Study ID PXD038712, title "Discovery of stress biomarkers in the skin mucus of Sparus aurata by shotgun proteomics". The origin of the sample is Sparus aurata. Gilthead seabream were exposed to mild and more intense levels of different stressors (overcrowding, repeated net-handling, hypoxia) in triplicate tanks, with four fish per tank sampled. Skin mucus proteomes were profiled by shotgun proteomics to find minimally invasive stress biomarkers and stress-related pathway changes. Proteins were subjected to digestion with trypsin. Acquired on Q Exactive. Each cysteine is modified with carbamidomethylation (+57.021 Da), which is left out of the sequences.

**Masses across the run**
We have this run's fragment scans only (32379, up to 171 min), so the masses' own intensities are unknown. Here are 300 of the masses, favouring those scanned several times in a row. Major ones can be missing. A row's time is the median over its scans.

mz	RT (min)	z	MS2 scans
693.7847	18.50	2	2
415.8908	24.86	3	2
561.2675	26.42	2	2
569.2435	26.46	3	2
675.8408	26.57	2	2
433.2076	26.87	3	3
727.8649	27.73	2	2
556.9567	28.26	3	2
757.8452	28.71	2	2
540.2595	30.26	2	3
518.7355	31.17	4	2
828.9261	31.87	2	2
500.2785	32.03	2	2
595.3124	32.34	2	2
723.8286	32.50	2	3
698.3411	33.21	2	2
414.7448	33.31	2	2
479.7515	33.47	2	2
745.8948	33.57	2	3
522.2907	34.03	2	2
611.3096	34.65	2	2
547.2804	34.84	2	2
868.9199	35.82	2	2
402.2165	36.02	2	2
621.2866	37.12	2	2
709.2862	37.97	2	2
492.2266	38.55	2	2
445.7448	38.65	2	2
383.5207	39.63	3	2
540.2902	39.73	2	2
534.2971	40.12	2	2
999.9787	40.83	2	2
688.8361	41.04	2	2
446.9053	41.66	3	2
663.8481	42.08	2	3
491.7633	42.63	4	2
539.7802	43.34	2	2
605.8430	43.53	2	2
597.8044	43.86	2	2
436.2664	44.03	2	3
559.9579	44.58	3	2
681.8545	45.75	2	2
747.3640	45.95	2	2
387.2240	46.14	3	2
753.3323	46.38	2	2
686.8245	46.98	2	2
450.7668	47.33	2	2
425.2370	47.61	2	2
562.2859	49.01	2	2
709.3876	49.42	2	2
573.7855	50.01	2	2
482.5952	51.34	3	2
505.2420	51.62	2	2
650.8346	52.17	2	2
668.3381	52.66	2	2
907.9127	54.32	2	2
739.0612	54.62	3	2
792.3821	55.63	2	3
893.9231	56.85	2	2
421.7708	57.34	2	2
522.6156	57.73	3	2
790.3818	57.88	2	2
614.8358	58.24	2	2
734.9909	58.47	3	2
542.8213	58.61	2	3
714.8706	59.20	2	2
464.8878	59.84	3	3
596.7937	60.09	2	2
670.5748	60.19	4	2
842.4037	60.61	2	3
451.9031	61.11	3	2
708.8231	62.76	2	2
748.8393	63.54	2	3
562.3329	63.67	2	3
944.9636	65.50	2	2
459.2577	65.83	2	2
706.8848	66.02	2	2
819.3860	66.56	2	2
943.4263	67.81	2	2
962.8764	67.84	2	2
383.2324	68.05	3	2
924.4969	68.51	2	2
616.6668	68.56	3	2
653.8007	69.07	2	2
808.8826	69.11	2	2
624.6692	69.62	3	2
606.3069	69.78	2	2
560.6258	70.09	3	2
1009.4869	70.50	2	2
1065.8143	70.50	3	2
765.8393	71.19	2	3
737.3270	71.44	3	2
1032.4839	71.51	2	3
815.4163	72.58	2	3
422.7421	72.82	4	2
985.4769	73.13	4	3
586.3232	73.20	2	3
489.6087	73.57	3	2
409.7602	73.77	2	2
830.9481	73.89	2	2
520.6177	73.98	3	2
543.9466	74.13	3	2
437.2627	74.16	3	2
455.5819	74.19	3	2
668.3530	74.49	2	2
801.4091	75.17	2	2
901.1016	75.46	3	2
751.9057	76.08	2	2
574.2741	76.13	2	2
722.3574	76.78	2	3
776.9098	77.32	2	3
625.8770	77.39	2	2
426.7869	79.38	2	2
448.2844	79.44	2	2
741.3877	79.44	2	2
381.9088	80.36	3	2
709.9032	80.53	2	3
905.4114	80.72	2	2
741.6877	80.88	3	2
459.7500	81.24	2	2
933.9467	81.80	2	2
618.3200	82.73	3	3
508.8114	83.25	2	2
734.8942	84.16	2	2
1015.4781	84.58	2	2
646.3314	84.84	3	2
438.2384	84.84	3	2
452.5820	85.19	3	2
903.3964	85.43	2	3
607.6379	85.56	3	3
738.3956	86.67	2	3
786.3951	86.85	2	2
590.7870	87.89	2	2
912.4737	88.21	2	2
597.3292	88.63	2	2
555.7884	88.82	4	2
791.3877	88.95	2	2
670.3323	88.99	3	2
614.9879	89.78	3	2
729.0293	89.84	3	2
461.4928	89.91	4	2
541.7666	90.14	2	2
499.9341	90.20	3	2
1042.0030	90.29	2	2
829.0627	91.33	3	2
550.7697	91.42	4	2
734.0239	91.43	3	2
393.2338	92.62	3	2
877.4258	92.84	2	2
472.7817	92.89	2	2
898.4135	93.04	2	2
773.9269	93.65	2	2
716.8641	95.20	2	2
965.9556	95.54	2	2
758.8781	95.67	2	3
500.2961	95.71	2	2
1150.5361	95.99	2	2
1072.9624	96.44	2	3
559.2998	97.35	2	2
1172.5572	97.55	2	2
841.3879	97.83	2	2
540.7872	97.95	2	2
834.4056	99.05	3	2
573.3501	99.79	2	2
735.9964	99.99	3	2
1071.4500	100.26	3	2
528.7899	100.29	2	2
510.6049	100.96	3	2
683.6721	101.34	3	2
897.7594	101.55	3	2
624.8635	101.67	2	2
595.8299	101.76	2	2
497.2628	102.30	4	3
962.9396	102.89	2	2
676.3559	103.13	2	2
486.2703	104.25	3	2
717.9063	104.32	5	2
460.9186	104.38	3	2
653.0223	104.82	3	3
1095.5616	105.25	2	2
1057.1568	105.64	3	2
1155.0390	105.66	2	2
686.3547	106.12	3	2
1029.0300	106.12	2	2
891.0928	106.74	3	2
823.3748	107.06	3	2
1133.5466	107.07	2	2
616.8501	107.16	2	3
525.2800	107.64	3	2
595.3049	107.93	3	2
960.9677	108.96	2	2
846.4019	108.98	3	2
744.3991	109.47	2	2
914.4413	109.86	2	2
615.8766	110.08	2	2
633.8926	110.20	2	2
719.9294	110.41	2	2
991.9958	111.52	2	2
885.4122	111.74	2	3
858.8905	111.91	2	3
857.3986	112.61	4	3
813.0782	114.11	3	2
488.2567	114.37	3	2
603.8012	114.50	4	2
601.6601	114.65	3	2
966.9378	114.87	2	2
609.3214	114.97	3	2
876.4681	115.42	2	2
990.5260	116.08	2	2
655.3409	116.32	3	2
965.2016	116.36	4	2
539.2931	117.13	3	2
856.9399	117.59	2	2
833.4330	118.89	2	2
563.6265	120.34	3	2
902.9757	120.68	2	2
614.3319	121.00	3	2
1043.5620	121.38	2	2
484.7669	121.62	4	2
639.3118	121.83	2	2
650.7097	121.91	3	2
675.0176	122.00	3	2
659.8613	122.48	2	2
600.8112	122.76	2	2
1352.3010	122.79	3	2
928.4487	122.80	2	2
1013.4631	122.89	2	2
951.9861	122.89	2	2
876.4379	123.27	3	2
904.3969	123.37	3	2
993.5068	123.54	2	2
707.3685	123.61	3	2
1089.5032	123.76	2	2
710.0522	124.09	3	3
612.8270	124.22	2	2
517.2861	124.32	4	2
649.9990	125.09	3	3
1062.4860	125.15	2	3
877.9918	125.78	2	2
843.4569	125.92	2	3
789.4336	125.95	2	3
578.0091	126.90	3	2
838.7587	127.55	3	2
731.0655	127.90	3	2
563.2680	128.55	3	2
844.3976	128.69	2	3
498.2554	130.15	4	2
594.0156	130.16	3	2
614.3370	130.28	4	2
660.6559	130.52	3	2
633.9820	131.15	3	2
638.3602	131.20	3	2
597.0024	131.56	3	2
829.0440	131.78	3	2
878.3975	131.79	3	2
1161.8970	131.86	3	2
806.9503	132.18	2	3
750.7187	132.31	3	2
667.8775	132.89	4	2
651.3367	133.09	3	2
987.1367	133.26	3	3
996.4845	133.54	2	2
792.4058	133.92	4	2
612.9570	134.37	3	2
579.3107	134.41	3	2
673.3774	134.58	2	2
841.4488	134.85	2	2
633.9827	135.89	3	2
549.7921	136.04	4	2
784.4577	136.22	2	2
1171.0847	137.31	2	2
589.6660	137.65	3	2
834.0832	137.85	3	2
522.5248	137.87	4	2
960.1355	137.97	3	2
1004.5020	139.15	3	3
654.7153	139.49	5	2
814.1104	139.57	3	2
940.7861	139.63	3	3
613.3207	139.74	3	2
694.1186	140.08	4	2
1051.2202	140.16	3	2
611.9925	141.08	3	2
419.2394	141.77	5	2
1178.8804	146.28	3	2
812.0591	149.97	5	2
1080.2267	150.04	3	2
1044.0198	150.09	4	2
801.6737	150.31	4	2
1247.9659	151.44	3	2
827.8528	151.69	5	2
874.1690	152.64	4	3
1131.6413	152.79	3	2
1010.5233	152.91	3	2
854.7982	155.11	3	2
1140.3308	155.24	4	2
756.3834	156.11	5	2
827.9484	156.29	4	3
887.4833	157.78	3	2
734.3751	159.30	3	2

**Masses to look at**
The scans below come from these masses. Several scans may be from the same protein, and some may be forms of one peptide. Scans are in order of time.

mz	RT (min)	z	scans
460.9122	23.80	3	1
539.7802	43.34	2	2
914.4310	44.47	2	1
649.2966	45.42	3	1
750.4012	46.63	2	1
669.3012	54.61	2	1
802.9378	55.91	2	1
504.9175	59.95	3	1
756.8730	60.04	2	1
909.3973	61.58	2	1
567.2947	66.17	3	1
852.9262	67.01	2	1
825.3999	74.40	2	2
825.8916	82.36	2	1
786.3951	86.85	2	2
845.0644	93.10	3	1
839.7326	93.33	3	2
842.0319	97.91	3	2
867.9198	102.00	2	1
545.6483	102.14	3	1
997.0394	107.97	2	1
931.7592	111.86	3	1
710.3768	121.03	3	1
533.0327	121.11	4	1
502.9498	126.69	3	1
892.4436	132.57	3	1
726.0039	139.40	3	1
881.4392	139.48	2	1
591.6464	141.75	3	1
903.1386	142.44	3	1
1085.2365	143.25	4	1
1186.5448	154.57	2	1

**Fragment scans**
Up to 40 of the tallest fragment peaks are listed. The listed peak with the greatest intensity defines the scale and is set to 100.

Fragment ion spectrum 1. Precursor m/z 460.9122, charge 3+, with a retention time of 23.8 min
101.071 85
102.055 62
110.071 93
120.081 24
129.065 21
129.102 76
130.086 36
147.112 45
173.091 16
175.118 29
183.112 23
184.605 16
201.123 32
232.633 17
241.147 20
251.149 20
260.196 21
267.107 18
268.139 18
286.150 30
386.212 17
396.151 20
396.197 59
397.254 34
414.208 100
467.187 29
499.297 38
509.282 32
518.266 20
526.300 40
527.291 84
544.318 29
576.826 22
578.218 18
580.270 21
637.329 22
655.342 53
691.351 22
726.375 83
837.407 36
Assignment: ERQLQAEEHLK [0.99]
Source protein: Myosin-9 (MYH9, A0A671YFK1)
Explained peaks:
imm. Q 101.071
a1 102.055
imm. H 110.071
y1-H2O 129.102
y1-NH3 130.086
y1 147.112
int(HL) 251.149
y2 260.196
int(EH) 267.107
b2-H2O 268.139
b2 286.150
a3 386.212
int(EEH) 396.151
b3-H2O 396.197
y3 397.254
b3 414.208
int(AEEH) 467.187
a4 499.297
b4-H2O 509.282
y4 526.300
b4 527.291

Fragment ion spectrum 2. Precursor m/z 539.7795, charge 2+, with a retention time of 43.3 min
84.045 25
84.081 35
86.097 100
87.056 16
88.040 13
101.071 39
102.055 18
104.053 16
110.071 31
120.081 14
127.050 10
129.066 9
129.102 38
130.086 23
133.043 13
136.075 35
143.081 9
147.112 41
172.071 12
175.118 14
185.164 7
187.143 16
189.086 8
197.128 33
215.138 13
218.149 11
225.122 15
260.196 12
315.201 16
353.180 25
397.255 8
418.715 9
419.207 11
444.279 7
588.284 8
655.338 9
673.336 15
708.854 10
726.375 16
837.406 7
Compared with scan 1, the neutral mass is about 302.17 Da lighter. The peaks in common include that scan's y1, y2 and y3. Shifted by that mass: scan 1's b4 to 225.122 (b2 here).
Assignment: (pyro)-QLQAEEHLK [0.99]
Source protein: Myosin-9 (MYH9, A0A671YFK1)
Explained peaks:
a1 84.045
imm. K-NH3 84.081
imm. L/I 86.097
imm. Q 101.071
imm. E 102.055
imm. H 110.071
y1-H2O 129.102
y1-NH3 130.086
y1 147.112
a2 197.128
b2 225.122
y2 260.196
b3 353.180
y3 397.255
y7-H2O++ 418.715
y7-NH3++ 419.207
y5 655.338
y6 726.375
y7-NH3 837.406

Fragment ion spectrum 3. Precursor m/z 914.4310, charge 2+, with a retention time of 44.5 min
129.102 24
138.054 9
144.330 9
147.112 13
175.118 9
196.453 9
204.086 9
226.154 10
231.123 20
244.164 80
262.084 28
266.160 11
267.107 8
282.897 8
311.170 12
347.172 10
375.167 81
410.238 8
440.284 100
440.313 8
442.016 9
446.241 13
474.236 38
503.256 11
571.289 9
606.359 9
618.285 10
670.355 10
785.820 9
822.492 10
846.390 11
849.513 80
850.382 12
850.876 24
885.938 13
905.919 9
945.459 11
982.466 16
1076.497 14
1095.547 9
Assignment: KHEEDIMVLDDQNNK [0.99]
Source protein: Myosin-9 (MYH9, A0A671YFK1)
Explained peaks:
y1-H2O 129.102
y1 147.112
b2 266.160
y4 503.256
y5 618.285
y7 846.390
y14++ 850.382
y14++ iso1 850.876
p-NH3++ 905.919
y8 945.459
b8 982.466
y9 1076.497
b9 1095.547

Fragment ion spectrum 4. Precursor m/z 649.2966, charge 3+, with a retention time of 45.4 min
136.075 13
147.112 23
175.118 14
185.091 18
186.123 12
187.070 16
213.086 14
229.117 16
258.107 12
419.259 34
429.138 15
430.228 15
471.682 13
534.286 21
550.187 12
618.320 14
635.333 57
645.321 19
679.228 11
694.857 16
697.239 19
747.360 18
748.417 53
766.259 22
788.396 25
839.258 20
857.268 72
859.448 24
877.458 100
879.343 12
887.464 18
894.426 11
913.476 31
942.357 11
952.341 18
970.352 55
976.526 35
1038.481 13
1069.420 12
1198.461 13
Assignment: EEHGDECLVELTDSGKK [0.99]
Source protein: Myosin-9 (MYH9, A0A671YFK1)
Explained peaks:
y1 147.112
int(GK) 186.123
int(VE) 229.117
y4 419.259
b7++ 429.138
y8-H2O++ 430.228
y5 534.286
b5-H2O 550.187
y6 635.333
b6-H2O 679.228
b6 697.239
y13++ 747.360
y7 748.417
b7-H2O 839.258
b7 857.268
y8-H2O 859.448
y8 877.458
a8 942.357
b8-H2O 952.341
b8 970.352
y9 976.526
b9 1069.420
b10 1198.461

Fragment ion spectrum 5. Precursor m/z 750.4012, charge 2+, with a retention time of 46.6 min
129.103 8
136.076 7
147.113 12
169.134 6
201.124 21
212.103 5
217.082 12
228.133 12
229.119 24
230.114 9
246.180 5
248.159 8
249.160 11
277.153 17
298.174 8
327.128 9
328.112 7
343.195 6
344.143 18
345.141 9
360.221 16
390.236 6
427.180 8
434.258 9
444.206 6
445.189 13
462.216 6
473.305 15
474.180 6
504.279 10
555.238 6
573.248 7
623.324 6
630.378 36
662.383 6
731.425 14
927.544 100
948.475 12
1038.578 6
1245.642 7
Assignment: VEDTQPVTPVSVTK [0.99]
Source protein: Alpha-mannosidase 2C1 (man2c1, A0A671UPM0)
Explained peaks:
y1-H2O 129.103
y1 147.113
a2 201.124
int(TQ-H2O) 212.103
int(DT) 217.082
b2 229.119
int(TQ) 230.114
y2 248.159
int(PVT) 298.174
b3 344.143
b4-H2O 427.180
y4 434.258
b4 445.189
int(EDTQ) 474.180
b5-H2O 555.238
b5 573.248
y6 630.378
y7 731.425
y9 927.544
y10-NH3 1038.578

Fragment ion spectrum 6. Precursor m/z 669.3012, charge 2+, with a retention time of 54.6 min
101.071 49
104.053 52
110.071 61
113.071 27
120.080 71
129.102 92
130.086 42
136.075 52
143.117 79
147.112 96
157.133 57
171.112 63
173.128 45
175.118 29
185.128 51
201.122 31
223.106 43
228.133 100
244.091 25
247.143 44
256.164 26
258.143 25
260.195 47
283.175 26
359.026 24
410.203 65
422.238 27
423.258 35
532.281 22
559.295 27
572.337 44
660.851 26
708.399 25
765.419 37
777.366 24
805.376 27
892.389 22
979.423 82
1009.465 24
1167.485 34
Assignment: VAGMSDSMHGAFK [0.99]
Source protein: Myosin-9 (MYH9, A0A671YFK1)
Explained peaks:
imm. M 104.053
imm. H 110.071
imm. F 120.080
y1-H2O 129.102
y1-NH3 130.086
a2 143.117
y1 147.112
b2 171.112
b3 228.133
y4 422.238
y5 559.295
y7 777.366
y8 892.389
y9 979.423
y11 1167.485

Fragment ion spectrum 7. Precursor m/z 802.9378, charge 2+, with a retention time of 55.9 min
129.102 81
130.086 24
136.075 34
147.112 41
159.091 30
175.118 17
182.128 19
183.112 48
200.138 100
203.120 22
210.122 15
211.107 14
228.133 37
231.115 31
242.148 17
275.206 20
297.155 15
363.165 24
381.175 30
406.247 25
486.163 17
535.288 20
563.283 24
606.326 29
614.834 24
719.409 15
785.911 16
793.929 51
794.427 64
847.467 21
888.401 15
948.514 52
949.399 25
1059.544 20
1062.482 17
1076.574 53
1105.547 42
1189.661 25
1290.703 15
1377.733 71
Assignment: QVSTLQTQLAEMKK [0.99]
Source protein: Myosin-9 (MYH9, A0A671YFK1)
Explained peaks:
y1-H2O 129.102
y1-NH3 130.086
y1 147.112
a2 200.138
b2-H2O 210.122
b2-NH3 211.107
b2 228.133
int(LQ) 242.148
y2 275.206
b3-H2O 297.155
y3 406.247
y4 535.288
y5 606.326
y6 719.409
p-H2O++ 793.929
p-NH3++ 794.427
y7 847.467
y8 948.514
y9-NH3 1059.544
y9 1076.574
y10 1189.661
y11 1290.703
y12 1377.733

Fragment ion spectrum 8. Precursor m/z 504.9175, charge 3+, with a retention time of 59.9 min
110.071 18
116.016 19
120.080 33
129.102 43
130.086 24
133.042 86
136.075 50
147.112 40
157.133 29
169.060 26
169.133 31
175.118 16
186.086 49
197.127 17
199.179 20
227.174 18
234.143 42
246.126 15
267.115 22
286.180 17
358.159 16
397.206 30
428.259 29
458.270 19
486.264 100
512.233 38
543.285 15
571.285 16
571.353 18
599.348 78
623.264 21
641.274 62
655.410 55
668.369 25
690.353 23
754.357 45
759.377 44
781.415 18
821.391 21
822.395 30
Assignment: LRSELCLEDYSK [0.99]
Source protein: Myosin-9 (MYH9, A0A671YFK1)
Explained peaks:
y1-H2O 129.102
y1-NH3 130.086
imm. C(cam) 133.042
imm. Y 136.075
y1 147.112
y2 234.143
int(LED) 358.159
y3 397.206
a4 458.270
b4 486.264
y4 512.233
a5 571.353
b5 599.348
y5-H2O 623.264
y5 641.274
y6 754.357
b6 759.377

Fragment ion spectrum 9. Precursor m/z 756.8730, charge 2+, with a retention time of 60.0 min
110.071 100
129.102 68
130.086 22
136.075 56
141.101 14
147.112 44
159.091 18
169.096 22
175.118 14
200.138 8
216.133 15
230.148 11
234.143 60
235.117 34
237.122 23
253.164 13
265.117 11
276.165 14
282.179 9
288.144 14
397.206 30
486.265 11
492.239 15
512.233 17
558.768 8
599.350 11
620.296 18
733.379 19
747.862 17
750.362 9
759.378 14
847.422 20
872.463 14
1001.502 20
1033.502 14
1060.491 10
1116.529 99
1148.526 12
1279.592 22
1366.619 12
The same neutral mass as scan 8, at another charge and at about the same time. The peaks in common include that scan's b4, b5, b6, y1, y2, y3 and y4.
Assignment: LRSELCLEDYSK [0.99]
Source protein: Myosin-9 (MYH9, A0A671YFK1)
Explained peaks:
y1-H2O 129.102
y1-NH3 130.086
imm. Y 136.075
y1 147.112
y2-H2O 216.133
y2 234.143
b2-NH3 253.164
y3 397.206
b4 486.265
y4 512.233
b9++ 558.768
b5 599.350
p-H2O++ 747.862
b6 759.378
b7 872.463
b8 1001.502
b9 1116.529
b10 1279.592
b11 1366.619
Apparently also in the isolation window: HPALTKPENEDWNLQSETR/3 at m/z 755.70, with y1 175.118, b2 235.117, y2 276.165, y4 492.239, y5 620.296, y6 733.379, y7 847.422, y8 1033.502, y9 1148.526

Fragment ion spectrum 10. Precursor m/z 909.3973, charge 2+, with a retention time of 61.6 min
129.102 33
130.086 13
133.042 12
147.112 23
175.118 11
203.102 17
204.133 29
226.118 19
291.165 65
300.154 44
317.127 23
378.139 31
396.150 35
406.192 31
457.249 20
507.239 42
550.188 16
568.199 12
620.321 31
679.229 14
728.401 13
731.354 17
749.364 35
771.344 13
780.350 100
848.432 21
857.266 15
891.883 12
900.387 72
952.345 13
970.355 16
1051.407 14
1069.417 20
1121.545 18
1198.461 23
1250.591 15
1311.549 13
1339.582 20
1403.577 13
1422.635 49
Compared with scan 4, this peptide measures about 128.09 Da lighter. Recurring here: scan 4's b7, b8, b9, b10 and y1. Moved by the same mass: scan 4's y4 to 291.165 (y3 here), y5 to 406.192 (y4 here), y6 to 507.239 (y5 here), y7 to 620.321 (y6 here), y8 to 749.364 (y7 here).
Assignment: EEHGDECLVELTDSGK [0.99]
Source protein: Myosin-9 (MYH9, A0A671YFK1)
Explained peaks:
y1-H2O 129.102
y1-NH3 130.086
imm. C(cam) 133.042
y1 147.112
y2 204.133
y3 291.165
b3-H2O 378.139
b3 396.150
y4 406.192
y5 507.239
b5-H2O 550.188
b5 568.199
y6 620.321
b6-H2O 679.229
y7-H2O 731.354
y7 749.364
y14-H2O++ 771.344
y14++ 780.350
y8 848.432
b7 857.266
p-H2O++ 900.387
b8-H2O 952.345
b8 970.355
b9-H2O 1051.407
b9 1069.417
y10 1121.545
b10 1198.461
y11 1250.591
b11 1311.549
y13 1422.635

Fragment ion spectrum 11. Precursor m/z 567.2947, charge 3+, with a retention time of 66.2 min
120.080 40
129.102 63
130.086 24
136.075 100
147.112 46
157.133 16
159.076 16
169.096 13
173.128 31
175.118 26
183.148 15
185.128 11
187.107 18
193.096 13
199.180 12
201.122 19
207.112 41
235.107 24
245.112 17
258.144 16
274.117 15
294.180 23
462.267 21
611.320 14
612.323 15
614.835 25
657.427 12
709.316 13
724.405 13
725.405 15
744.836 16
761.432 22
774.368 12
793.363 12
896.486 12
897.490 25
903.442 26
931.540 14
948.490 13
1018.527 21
Assignment: SGVNNPLAQADWATKK [0.60]
Source protein: Myosin-9 (MYH9, A0A671YFK1), if the peptide is right
Explained peaks:
y1-H2O 129.102
y1-NH3 130.086
y1 147.112
y11++ 614.835
y9 1018.527

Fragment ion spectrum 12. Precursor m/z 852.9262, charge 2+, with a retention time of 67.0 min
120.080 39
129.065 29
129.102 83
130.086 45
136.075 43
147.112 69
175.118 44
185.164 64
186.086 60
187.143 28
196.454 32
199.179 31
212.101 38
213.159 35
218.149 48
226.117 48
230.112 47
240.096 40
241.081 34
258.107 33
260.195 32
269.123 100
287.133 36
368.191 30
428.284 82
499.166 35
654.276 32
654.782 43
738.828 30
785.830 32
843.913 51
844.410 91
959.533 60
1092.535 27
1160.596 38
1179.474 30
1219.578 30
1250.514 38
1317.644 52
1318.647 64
Assignment: QEEEMVAKEEELIK [0.90]
Source protein: Myosin-9 (MYH9, A0A671YFK1)
Explained peaks:
y1-H2O 129.102
y1-NH3 130.086
y1 147.112
a2 230.112
b2-H2O 240.096
b2-NH3 241.081
b2 258.107
y2 260.195
b4-NH3 499.166
p-H2O++ 843.913
p-NH3++ 844.410
y8 959.533

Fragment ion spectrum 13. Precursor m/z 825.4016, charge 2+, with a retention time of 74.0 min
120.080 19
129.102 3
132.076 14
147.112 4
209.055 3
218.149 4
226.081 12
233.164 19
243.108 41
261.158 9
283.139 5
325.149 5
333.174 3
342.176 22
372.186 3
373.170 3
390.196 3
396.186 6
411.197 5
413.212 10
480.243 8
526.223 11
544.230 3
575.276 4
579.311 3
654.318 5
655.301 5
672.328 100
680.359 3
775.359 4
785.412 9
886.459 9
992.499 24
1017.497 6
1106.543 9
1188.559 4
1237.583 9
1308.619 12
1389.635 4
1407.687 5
Assignment: FLSNGNMTIPGQQDK [0.99]
Source protein: Myosin-9 (MYH9, A0A671YFK1)
Explained peaks:
imm. F 120.080
y1-H2O 129.102
y1 147.112
a2 233.164
b2 261.158
int(PGQ) 283.139
y3-H2O 372.186
y3-NH3 373.170
y3 390.196
int(PGQQ) 411.197
int(PGQQD) 526.223
y5 575.276
y6-H2O 654.318
y6-NH3 655.301
y6 672.328
y7 785.412
y8 886.459
y9 1017.497
y11 1188.559
y13 1389.635

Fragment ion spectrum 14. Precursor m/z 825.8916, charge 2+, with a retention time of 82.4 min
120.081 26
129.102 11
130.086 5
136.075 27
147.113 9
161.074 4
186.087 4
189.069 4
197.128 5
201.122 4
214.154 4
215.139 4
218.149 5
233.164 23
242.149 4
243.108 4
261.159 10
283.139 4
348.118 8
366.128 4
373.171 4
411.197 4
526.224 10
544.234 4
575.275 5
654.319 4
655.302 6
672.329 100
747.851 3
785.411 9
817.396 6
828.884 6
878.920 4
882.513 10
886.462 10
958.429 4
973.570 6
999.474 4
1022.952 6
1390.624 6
Relative to scan 13, the neutral mass is about 0.98 Da heavier. The peaks in common include that scan's b2, y1, y5, y6, y7 and y8. Shifted by that mass: scan 13's y13 to 1390.624.
Assignment: FLSN(deam)GNMTIPGQQDK [0.75] or FLSNGN(deam)MTIPGQQDK [0.10]
Localization is not certain.
Source protein: Myosin-9 (MYH9, A0A671YFK1)
Explained peaks (top candidate):
imm. F 120.081
y1-H2O 129.102
y1-NH3 130.086
y1 147.113
int(GQ) 186.087
int(TI-H2O) 197.128
int(LS) 201.122
int(TI) 215.139
a2 233.164
b2 261.159
int(PGQ) 283.139
y3-NH3 373.171
int(PGQQ) 411.197
int(PGQQD) 526.224
y5 575.275
y6-H2O 654.319
y6-NH3 655.302
y6 672.329
y7 785.411
y8 886.462
y13 1390.624

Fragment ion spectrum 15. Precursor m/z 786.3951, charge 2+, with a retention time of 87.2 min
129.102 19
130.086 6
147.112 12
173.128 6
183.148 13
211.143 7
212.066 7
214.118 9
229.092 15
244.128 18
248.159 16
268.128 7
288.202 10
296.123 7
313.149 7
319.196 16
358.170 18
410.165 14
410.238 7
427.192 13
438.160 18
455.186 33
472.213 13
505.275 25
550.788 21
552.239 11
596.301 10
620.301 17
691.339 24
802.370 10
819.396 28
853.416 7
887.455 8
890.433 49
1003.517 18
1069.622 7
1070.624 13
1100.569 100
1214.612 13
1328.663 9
Assignment: SGVNNPLAQADWATK [0.99]
Source protein: Myosin-9 (MYH9, A0A671YFK1)
Explained peaks:
y1-H2O 129.102
y1-NH3 130.086
y1 147.112
int(PL-CO) 183.148
int(PL) 211.143
int(VN) 214.118
int(NN) 229.092
b3 244.128
y2 248.159
y3 319.196
b4 358.170
int(PLAQ) 410.238
b5-NH3 455.186
b5 472.213
y4 505.275
y10++ 550.788
b6-NH3 552.239
int(PLAQAD) 596.301
y5 620.301
y6 691.339
y7-NH3 802.370
y7 819.396
y8 890.433
y9 1003.517
y10 1100.569
y11 1214.612
y12 1328.663

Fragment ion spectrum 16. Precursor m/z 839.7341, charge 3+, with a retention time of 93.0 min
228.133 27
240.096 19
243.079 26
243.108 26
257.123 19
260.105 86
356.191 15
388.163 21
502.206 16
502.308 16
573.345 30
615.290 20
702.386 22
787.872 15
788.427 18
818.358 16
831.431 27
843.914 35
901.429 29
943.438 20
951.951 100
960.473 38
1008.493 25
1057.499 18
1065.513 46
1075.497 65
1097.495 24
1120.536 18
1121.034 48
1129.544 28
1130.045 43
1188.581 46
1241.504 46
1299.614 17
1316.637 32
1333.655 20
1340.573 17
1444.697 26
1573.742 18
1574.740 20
Assignment: MQQNITDLEQQLDEEEAARQK [0.99]
Source protein: Myosin-9 (MYH9, A0A671YFK1)
Explained peaks:
int(NI) 228.133
b2-NH3 243.079
int(QN) 243.108
int(QQ) 257.123
b2 260.105
int(QNI) 356.191
b3 388.163
b4 502.206
y4 502.308
y5 573.345
b5 615.290
y6 702.386
y7 831.431
y14++ 843.914
y15++ 901.429
y8-NH3 943.438
y16++ 951.951
y8 960.473
y17++ 1008.493
y18++ 1065.513
y9 1075.497
y19-H2O++ 1120.536
y19-NH3++ 1121.034
y19++ 1129.544
y19++ iso1 1130.045
y10 1188.581
y11-NH3 1299.614
y11 1316.637
y12 1444.697
y13 1573.742
y13 iso1 1574.740

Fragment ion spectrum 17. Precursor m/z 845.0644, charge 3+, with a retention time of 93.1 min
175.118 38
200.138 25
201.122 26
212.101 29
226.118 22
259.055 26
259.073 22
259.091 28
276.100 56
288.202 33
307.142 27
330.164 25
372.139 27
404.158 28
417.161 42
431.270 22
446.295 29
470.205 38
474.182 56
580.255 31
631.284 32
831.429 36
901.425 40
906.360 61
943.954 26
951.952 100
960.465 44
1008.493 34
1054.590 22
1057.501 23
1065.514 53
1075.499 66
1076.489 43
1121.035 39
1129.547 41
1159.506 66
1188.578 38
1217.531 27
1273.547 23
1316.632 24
Against scan 16, this peptide measures about 15.99 Da heavier. Shared peaks include scan 16's y9, y10, y11, y15++, y16++, y17++, y18++ and y19++. Moved by the same mass: that scan's b2 to 276.100, b3 to 404.158, b5 to 631.284.
Assignment: M(ox)QQNITDLEQQLDEEEAARQK [0.99]
Source protein: Myosin-9 (MYH9, A0A671YFK1)
Explained peaks:
b2-CH4SO 212.101
b2-NH3 259.073
int(EE) 259.091
b2 276.100
int(ITD) 330.164
b3 404.158
y3 431.270
b5 631.284
y7 831.429
y15++ 901.425
y16++ 951.952
y17++ 1008.493
y18++ 1065.514
y9 1075.499
y19-NH3++ 1121.035
y19++ 1129.547
y10 1188.578
b10 1217.531
y11 1316.632

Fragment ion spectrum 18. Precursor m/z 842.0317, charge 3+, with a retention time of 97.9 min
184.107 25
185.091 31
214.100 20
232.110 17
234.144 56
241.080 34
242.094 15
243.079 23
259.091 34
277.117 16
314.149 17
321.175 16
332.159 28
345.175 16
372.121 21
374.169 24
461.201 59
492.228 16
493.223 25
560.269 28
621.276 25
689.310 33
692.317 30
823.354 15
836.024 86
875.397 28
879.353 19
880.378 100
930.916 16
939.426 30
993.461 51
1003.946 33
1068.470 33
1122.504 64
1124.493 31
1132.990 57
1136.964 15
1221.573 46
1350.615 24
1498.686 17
Assignment: QMEEEQNNLREMLEEEEESK [0.90]
Source protein: Myosin-9 (MYH9, A0A671YFK1)
Explained peaks:
a2 232.110
y2 234.144
int(EE-H2O) 241.080
b2-H2O 242.094
b2-NH3 243.079
int(EE) 259.091
y3-H2O 345.175
b3-NH3 372.121
int(EML) 374.169
y4 492.228
y5 621.276
p-H2O+++ 836.024
y14++ 875.397
y7 879.353
y15-NH3++ 930.916
y15++ 939.426
y16++ 1003.946
y17++ 1068.470
y18++ 1132.990
b18-H2O++ 1136.964
Apparently also in the isolation window: SPFEVEIGMAQGDSSK/2 at m/z 841.39, with b2 185.091, y3 321.175, b3 332.159, b4 461.201, y5 493.223, b5 560.269, b6 689.310, y7 692.317, y8 823.354, y9 880.378, y10 993.461, y11 1122.504, y12 1221.573, y13 1350.615

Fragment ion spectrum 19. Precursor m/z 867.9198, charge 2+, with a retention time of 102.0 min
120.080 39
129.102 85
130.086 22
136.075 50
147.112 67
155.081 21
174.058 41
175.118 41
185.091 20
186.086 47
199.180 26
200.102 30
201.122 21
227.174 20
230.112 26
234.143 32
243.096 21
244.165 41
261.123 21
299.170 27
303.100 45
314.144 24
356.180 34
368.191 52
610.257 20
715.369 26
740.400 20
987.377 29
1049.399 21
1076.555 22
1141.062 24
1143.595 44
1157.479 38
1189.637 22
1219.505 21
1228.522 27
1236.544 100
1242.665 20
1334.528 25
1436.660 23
Assignment: NAISLPYLNDEDTNR [0.90]
Source protein: CDC42 effector protein 4 (CDC42EP4, A0A671WL89)
Explained peaks:
imm. Y 136.075
y1 175.118
b2 186.086
b3 299.170
b4-H2O 368.191
y10-NH3++ 610.257
y10 1236.544
y12 1436.660

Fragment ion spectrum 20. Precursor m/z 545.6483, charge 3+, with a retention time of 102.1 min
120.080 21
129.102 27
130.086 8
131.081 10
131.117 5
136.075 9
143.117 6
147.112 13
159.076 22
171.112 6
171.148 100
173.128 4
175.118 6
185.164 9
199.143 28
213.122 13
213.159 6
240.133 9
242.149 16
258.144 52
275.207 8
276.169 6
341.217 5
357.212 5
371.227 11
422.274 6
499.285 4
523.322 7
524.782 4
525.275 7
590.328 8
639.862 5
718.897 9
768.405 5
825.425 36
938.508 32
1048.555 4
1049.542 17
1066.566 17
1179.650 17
Assignment: VVSAVLQLGNMTFKK [0.99]
Source protein: Myosin-9 (MYH9, A0A671YFK1)
Explained peaks:
imm. F 120.080
y1-H2O 129.102
y1-NH3 130.086
int(SA-CO) 131.081
int(AV-CO) 143.117
y1 147.112
int(SA) 159.076
int(AV) 171.112
a2 171.148
int(VL-CO) 185.164
b2 199.143
int(VL) 213.159
int(VSA-H2O) 240.133
int(LQ) 242.149
int(VSA) 258.144
y2 275.207
int(FK) 276.169
int(VLQ) 341.217
b4 357.212
int(SAVL) 371.227
y3 422.274
y4 523.322
y9-H2O++ 524.782
y9-NH3++ 525.275
y10++ 590.328
y11++ 639.862
y13++ 718.897
y6 768.405
y7 825.425
y8 938.508
y9-H2O 1048.555
y9-NH3 1049.542
y9 1066.566
y10 1179.650

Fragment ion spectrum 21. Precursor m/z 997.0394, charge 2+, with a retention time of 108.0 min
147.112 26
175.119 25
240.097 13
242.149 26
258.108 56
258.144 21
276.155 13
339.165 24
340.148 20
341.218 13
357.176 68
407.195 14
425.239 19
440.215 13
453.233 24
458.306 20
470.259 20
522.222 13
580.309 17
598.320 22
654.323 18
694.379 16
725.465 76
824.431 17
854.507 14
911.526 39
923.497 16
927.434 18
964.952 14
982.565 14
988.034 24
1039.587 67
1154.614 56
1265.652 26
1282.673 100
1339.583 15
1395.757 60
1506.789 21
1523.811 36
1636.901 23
Assignment: QEVIQIQDGAGEPAVALVR [0.99]
Source protein: Alpha-mannosidase 2C1 (man2c1, A0A671UPM0)
Explained peaks:
y1 175.119
b2-H2O 240.097
int(IQ) 242.149
b2 258.108
b3-H2O 339.165
b3-NH3 340.148
int(VIQ) 341.218
b3 357.176
b4-NH3 453.233
y4 458.306
b4 470.259
b5-H2O 580.309
b5 598.320
b6-NH3 694.379
y7 725.465
y8 854.507
y9 911.526
y10 982.565
p-H2O++ 988.034
y11 1039.587
y12 1154.614
y13-NH3 1265.652
y13 1282.673
y14 1395.757
y15-NH3 1506.789
y15 1523.811
y16 1636.901

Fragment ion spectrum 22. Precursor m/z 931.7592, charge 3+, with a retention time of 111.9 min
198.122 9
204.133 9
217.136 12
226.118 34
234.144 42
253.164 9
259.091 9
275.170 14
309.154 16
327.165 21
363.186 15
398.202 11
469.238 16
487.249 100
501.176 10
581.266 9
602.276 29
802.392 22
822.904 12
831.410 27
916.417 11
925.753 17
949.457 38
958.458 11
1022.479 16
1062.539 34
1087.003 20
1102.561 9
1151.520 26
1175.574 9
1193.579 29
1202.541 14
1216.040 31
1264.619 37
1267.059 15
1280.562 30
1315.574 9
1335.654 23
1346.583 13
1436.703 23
Assignment: LRQMEEEQNNLREMLEEEEESK [0.90]
Source protein: Myosin-9 (MYH9, A0A671YFK1)
Explained peaks:
y2 234.144
b2-NH3 253.164
y3 363.186
b7 916.417
p-H2O+++ 925.753
b16++ 1022.479
b17++ 1087.003
b18++ 1151.520
b19++ 1216.040
b20++ 1280.562
b21-NH3++ 1315.574
Apparently also in the isolation window: NSPQTAAMLFTVDPDAGK/2 at m/z 931.95, with y2 204.133, y3 275.170, y5 487.249, y6 602.276, y8 802.392, y9 949.457, y10 1062.539, y11 1193.579, y12 1264.619, y13 1335.654, y14 1436.703

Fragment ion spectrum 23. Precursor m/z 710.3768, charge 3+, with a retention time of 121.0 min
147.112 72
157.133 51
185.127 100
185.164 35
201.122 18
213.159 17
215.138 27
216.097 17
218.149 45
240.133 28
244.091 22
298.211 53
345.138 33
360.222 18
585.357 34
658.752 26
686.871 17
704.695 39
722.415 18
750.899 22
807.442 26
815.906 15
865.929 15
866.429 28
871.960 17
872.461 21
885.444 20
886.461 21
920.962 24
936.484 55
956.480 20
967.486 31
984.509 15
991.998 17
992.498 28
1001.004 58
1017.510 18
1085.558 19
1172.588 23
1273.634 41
Assignment: KEEELQAALTRIEEEAAAK [0.99]
Source protein: Myosin-9 (MYH9, A0A671YFK1)
Explained peaks:
y1 147.112
int(AL-CO) 157.133
int(AL) 185.127
y2-NH3 201.122
int(LT) 215.138
y2 218.149
b2-H2O 240.133
y4 360.222
y13++ 686.871
p-NH3+++ 704.695
y14++ 750.899
y15++ 807.442
y16++ 871.960
y16++ iso1 872.461
b15++ 885.444
b16++ 920.962
y17++ 936.484
b17++ 956.480
b18++ 991.998
y18-NH3++ 992.498
y18++ 1001.004

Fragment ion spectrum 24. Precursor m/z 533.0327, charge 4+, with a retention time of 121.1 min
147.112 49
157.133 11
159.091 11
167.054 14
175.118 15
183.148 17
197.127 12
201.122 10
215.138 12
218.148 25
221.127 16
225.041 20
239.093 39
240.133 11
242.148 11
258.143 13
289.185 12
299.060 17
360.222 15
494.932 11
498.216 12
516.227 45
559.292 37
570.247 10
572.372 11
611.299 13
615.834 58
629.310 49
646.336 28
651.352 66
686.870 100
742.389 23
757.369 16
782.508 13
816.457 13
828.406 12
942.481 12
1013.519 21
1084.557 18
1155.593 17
The same neutral mass as scan 23, at another charge and at about the same time. Shared peaks include that scan's y1, y2, y4 and y13++.
Assignment: KEEELQAALTRIEEEAAAK [0.99]
Source protein: Myosin-9 (MYH9, A0A671YFK1)
Explained peaks:
y1 147.112
int(LT-H2O) 197.127
y2-NH3 201.122
int(LT) 215.138
y2 218.148
b2-H2O 240.133
int(LQ) 242.148
b2 258.143
y3 289.185
y4 360.222
b4-H2O 498.216
b4 516.227
y10++ 559.292
b5-H2O 611.299
y11++ 615.834
b5 629.310
y12++ 651.352
y13++ 686.870
y14-NH3++ 742.389
b6 757.369
b7 828.406

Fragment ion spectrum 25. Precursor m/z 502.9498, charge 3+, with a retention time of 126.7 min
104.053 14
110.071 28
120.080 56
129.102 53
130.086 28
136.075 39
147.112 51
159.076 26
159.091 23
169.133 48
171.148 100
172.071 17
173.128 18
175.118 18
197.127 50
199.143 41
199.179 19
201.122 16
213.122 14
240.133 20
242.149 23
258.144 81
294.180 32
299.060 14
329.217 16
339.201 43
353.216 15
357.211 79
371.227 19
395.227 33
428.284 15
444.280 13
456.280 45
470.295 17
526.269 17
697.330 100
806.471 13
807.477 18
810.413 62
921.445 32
Compared with scan 20, the neutral mass is about 128.10 Da lighter. Shared peaks include that scan's b2, b4 and y1. Shifted by that mass: scan 20's y3 to 294.180 (y2 here), y4 to 395.227 (y3 here), y7 to 697.330 (y6 here), y8 to 810.413 (y7 here).
Assignment: VVSAVLQLGNMTFK [0.99]
Source protein: Myosin-9 (MYH9, A0A671YFK1)
Explained peaks:
imm. M 104.053
imm. F 120.080
y1-H2O 129.102
y1-NH3 130.086
y1 147.112
int(SA) 159.076
a2 171.148
int(GN) 172.071
b2 199.143
int(VSA-H2O) 240.133
int(LQ) 242.149
int(VSA) 258.144
y2 294.180
a4 329.217
b4-H2O 339.201
b4 357.211
int(SAVL) 371.227
y3 395.227
a5 428.284
b5 456.280
y4 526.269
y6 697.330
y7 810.413
y8-NH3 921.445

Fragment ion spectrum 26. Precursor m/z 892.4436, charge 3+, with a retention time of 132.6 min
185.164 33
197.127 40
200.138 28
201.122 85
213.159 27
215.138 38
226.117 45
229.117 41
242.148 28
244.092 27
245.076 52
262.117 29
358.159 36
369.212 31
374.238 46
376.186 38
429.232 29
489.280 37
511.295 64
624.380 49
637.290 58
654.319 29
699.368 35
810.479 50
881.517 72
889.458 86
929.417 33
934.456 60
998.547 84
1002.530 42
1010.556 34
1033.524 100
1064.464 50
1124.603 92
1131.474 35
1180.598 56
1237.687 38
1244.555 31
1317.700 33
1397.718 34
Assignment: FNKVEDMAELTCLNEASVLHNLK [0.99]
Source protein: Myosin-9 (MYH9, A0A671YFK1)
Explained peaks:
b2 262.117
y3 374.238
b4 489.280
y4 511.295
y5 624.380
y12++ 699.368
y7 810.479
y8 881.517
y9 1010.556
b9 1064.464
y10 1124.603
y11 1237.687
y12 1397.718

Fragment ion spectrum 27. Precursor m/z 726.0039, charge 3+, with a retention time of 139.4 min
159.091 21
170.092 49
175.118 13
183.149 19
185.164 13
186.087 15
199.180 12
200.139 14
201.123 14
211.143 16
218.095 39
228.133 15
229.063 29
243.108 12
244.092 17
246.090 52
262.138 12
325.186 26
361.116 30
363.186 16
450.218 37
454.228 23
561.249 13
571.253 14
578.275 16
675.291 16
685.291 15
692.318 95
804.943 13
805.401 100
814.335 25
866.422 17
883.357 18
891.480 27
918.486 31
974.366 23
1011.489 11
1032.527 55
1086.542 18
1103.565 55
Assignment: NMDPLNECVANLLNQSTDK [0.99]
Source protein: Myosin-9 (MYH9, A0A671YFK1)
Explained peaks:
int(PL-CO) 183.149
int(AN) 186.087
int(LN-CO) 200.139
int(PL) 211.143
a2 218.095
int(LN) 228.133
b2-NH3 229.063
int(NQ) 243.108
int(NE) 244.092
b2 246.090
y2 262.138
int(PLN) 325.186
b3 361.116
y3 363.186
y4 450.218
int(PLNE) 454.228
y5-NH3 561.249
b5 571.253
y5 578.275
y6-NH3 675.291
b6 685.291
y6 692.318
y7 805.401
b7 814.335
y8 918.486
b8 974.366
y9 1032.527
y10-NH3 1086.542
y10 1103.565

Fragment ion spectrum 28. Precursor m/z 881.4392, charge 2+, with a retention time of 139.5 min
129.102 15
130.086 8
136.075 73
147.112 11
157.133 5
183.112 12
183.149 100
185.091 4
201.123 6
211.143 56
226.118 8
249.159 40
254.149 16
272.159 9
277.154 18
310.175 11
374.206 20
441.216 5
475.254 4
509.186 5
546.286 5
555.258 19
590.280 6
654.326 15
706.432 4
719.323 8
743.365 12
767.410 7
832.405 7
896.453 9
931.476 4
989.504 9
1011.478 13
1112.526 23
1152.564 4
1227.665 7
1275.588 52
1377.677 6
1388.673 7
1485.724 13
Assignment: YLPIYTDEIVNMYK [0.99]
Source protein: Myosin-9 (MYH9, A0A671YFK1)
Explained peaks:
y1-H2O 129.102
y1-NH3 130.086
imm. Y 136.075
y1 147.112
int(LP-CO) 183.149
int(LP) 211.143
a2 249.159
b2 277.154
y2 310.175
b3 374.206
y3 441.216
int(PIYT) 475.254
int(YTDE) 509.186
y4 555.258
int(PIYTD) 590.280
y5 654.326
int(PIYTDE) 719.323
y12++ 743.365
y6 767.410
y7 896.453
y8 1011.478
y9 1112.526
y10 1275.588
y11 1388.673
y12 1485.724

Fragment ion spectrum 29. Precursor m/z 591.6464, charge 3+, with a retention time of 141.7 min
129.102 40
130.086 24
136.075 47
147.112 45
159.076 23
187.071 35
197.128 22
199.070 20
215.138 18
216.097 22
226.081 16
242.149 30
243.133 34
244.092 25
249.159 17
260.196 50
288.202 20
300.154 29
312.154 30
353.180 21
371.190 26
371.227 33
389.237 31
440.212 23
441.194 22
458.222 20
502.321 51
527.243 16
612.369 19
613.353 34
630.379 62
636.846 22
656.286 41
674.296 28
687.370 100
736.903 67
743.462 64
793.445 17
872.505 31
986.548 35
Assignment: QSLESELNELQIELK [0.99]
Source protein: Myosin-9 (MYH9, A0A671YFK1)
Explained peaks:
y1-H2O 129.102
y1-NH3 130.086
y1 147.112
b2-NH3 199.070
int(LE-CO) 215.138
b2 216.097
int(NE-H2O) 226.081
int(LQ) 242.149
int(LE) 243.133
int(NE) 244.092
y2 260.196
b3-NH3 312.154
int(ELQ-H2O) 353.180
int(ELQ) 371.190
y3-H2O 371.227
y3 389.237
b4-H2O 440.212
b4-NH3 441.194
b4 458.222
y4 502.321
b5-H2O 527.243
y5-H2O 612.369
y5-NH3 613.353
y5 630.379
b6-H2O 656.286
b6 674.296
y6 743.462
y7 872.505
y8 986.548

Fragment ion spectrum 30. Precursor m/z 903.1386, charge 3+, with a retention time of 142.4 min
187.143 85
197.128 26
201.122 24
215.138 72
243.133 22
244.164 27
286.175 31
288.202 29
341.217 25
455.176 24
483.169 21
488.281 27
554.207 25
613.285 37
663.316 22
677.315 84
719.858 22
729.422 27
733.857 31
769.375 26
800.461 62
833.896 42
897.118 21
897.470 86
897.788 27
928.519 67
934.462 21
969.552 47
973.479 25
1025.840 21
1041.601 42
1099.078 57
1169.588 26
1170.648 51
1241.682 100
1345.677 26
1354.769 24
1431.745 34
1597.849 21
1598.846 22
Assignment: KLEGDSTELHDQIAELQAQIAELR [0.99]
Source protein: Myosin-9 (MYH9, A0A671YFK1)
Explained peaks:
int(LE-CO) 215.138
int(LE) 243.133
y2 288.202
y4 488.281
b11++ 613.285
b12++ 677.315
y6 729.422
b13++ 733.857
b14++ 769.375
y7 800.461
b15++ 833.896
y8 928.519
b9 973.479
y9 1041.601
y10 1170.648
y11 1241.682
y12 1354.769
y14 1597.849
y14 iso1 1598.846

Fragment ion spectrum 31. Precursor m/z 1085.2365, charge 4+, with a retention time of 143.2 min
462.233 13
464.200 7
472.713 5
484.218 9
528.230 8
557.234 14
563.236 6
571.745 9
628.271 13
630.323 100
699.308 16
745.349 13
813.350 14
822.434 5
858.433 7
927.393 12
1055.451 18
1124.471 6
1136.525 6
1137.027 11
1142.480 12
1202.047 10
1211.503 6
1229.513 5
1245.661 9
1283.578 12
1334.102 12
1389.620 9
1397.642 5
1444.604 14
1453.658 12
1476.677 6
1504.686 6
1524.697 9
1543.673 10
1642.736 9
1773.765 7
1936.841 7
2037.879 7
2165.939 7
Assignment: no confident match

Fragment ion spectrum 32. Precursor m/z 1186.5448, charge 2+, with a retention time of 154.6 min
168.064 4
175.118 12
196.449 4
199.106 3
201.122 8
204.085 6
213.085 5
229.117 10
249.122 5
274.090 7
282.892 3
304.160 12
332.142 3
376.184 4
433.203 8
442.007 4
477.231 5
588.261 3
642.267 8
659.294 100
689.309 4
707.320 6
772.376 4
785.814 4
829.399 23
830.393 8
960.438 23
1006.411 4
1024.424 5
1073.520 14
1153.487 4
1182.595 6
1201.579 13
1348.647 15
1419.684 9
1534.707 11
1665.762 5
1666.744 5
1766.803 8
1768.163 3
Assignment: DLFTETMDAFQIMGIPEEER [0.99]
Source protein: Myosin-9 (MYH9, A0A671YFK1)
Explained peaks:
y1 175.118
a2 201.122
b2 229.117
int(FT) 249.122
y2 304.160
int(TET) 332.142
b3 376.184
y3 433.203
b4 477.231
b5-H2O 588.261
y5-NH3 642.267
y5 659.294
b6-H2O 689.309
b6 707.320
y6 772.376
y7 829.399
y8 960.438
b9-H2O 1006.411
b9 1024.424
y9 1073.520
b10-H2O 1153.487
y10 1201.579
y11 1348.647
y12 1419.684
y13 1534.707
y14 1665.762
y15 1766.803

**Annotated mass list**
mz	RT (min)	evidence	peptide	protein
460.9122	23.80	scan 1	ERQLQAEEHLK	MYH9
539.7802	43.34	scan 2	(pyro)-QLQAEEHLK	MYH9
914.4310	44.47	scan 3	KHEEDIMVLDDQNNK	MYH9
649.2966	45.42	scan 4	EEHGDECLVELTDSGKK	MYH9
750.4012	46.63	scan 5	VEDTQPVTPVSVTK	man2c1
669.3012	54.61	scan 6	VAGMSDSMHGAFK	MYH9
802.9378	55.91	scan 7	QVSTLQTQLAEMKK	MYH9
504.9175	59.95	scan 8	LRSELCLEDYSK	MYH9
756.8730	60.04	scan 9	LRSELCLEDYSK	MYH9
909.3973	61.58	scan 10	EEHGDECLVELTDSGK	MYH9
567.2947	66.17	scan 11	SGVNNPLAQADWATKK (uncertain)	MYH9, if the peptide is right
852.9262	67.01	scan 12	QEEEMVAKEEELIK	MYH9
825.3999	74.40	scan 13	FLSNGNMTIPGQQDK	MYH9
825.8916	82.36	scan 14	FLSN(deam)GNMTIPGQQDK (site uncertain)	MYH9
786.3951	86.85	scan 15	SGVNNPLAQADWATK	MYH9
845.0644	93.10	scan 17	M(ox)QQNITDLEQQLDEEEAARQK	MYH9
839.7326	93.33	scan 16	MQQNITDLEQQLDEEEAARQK	MYH9
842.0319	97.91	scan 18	QMEEEQNNLREMLEEEEESK	MYH9
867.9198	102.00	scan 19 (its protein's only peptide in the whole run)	NAISLPYLNDEDTNR	CDC42EP4 (rests on one peptide)
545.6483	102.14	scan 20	VVSAVLQLGNMTFKK	MYH9
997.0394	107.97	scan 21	QEVIQIQDGAGEPAVALVR	man2c1
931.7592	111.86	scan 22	LRQMEEEQNNLREMLEEEEESK	MYH9
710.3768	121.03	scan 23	KEEELQAALTRIEEEAAAK	MYH9
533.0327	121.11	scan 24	KEEELQAALTRIEEEAAAK	MYH9
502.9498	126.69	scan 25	VVSAVLQLGNMTFK	MYH9
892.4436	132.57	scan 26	FNKVEDMAELTCLNEASVLHNLK	MYH9
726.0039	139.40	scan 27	NMDPLNECVANLLNQSTDK	MYH9
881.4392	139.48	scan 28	YLPIYTDEIVNMYK	MYH9
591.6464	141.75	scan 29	QSLESELNELQIELK	MYH9
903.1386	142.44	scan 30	KLEGDSTELHDQIAELQAQIAELR	MYH9
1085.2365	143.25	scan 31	unassigned	-
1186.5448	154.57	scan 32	DLFTETMDAFQIMGIPEEER	MYH9

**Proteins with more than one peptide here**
- Scans 1, 2, 3, 4, 6, 7, 8, 9, 10, 12, 13, 14, 15, 16, 17, 18, 20, 22, 23, 24, 25, 26, 27, 28, 29, 30 and 32: 23 peptides of Myosin-9 (MYH9, A0A671YFK1). These scans cover residues 13-27, 46-62, 78-100, 124-137, 293-304, 307-341, 347-361, 593-611, 629-641, 847-860, 863-873, 945-965, 979-993, 1056-1079, 1085-1103, 1224-1238, 1335-1356 and 1362-1375 of its 1960 residues. Scan 11 may belong here too.
- Scans 5 and 21: 2 peptides of Alpha-mannosidase 2C1 (man2c1, A0A671UPM0). These scans cover residues 633-651 and 660-673 of its 1023 residues.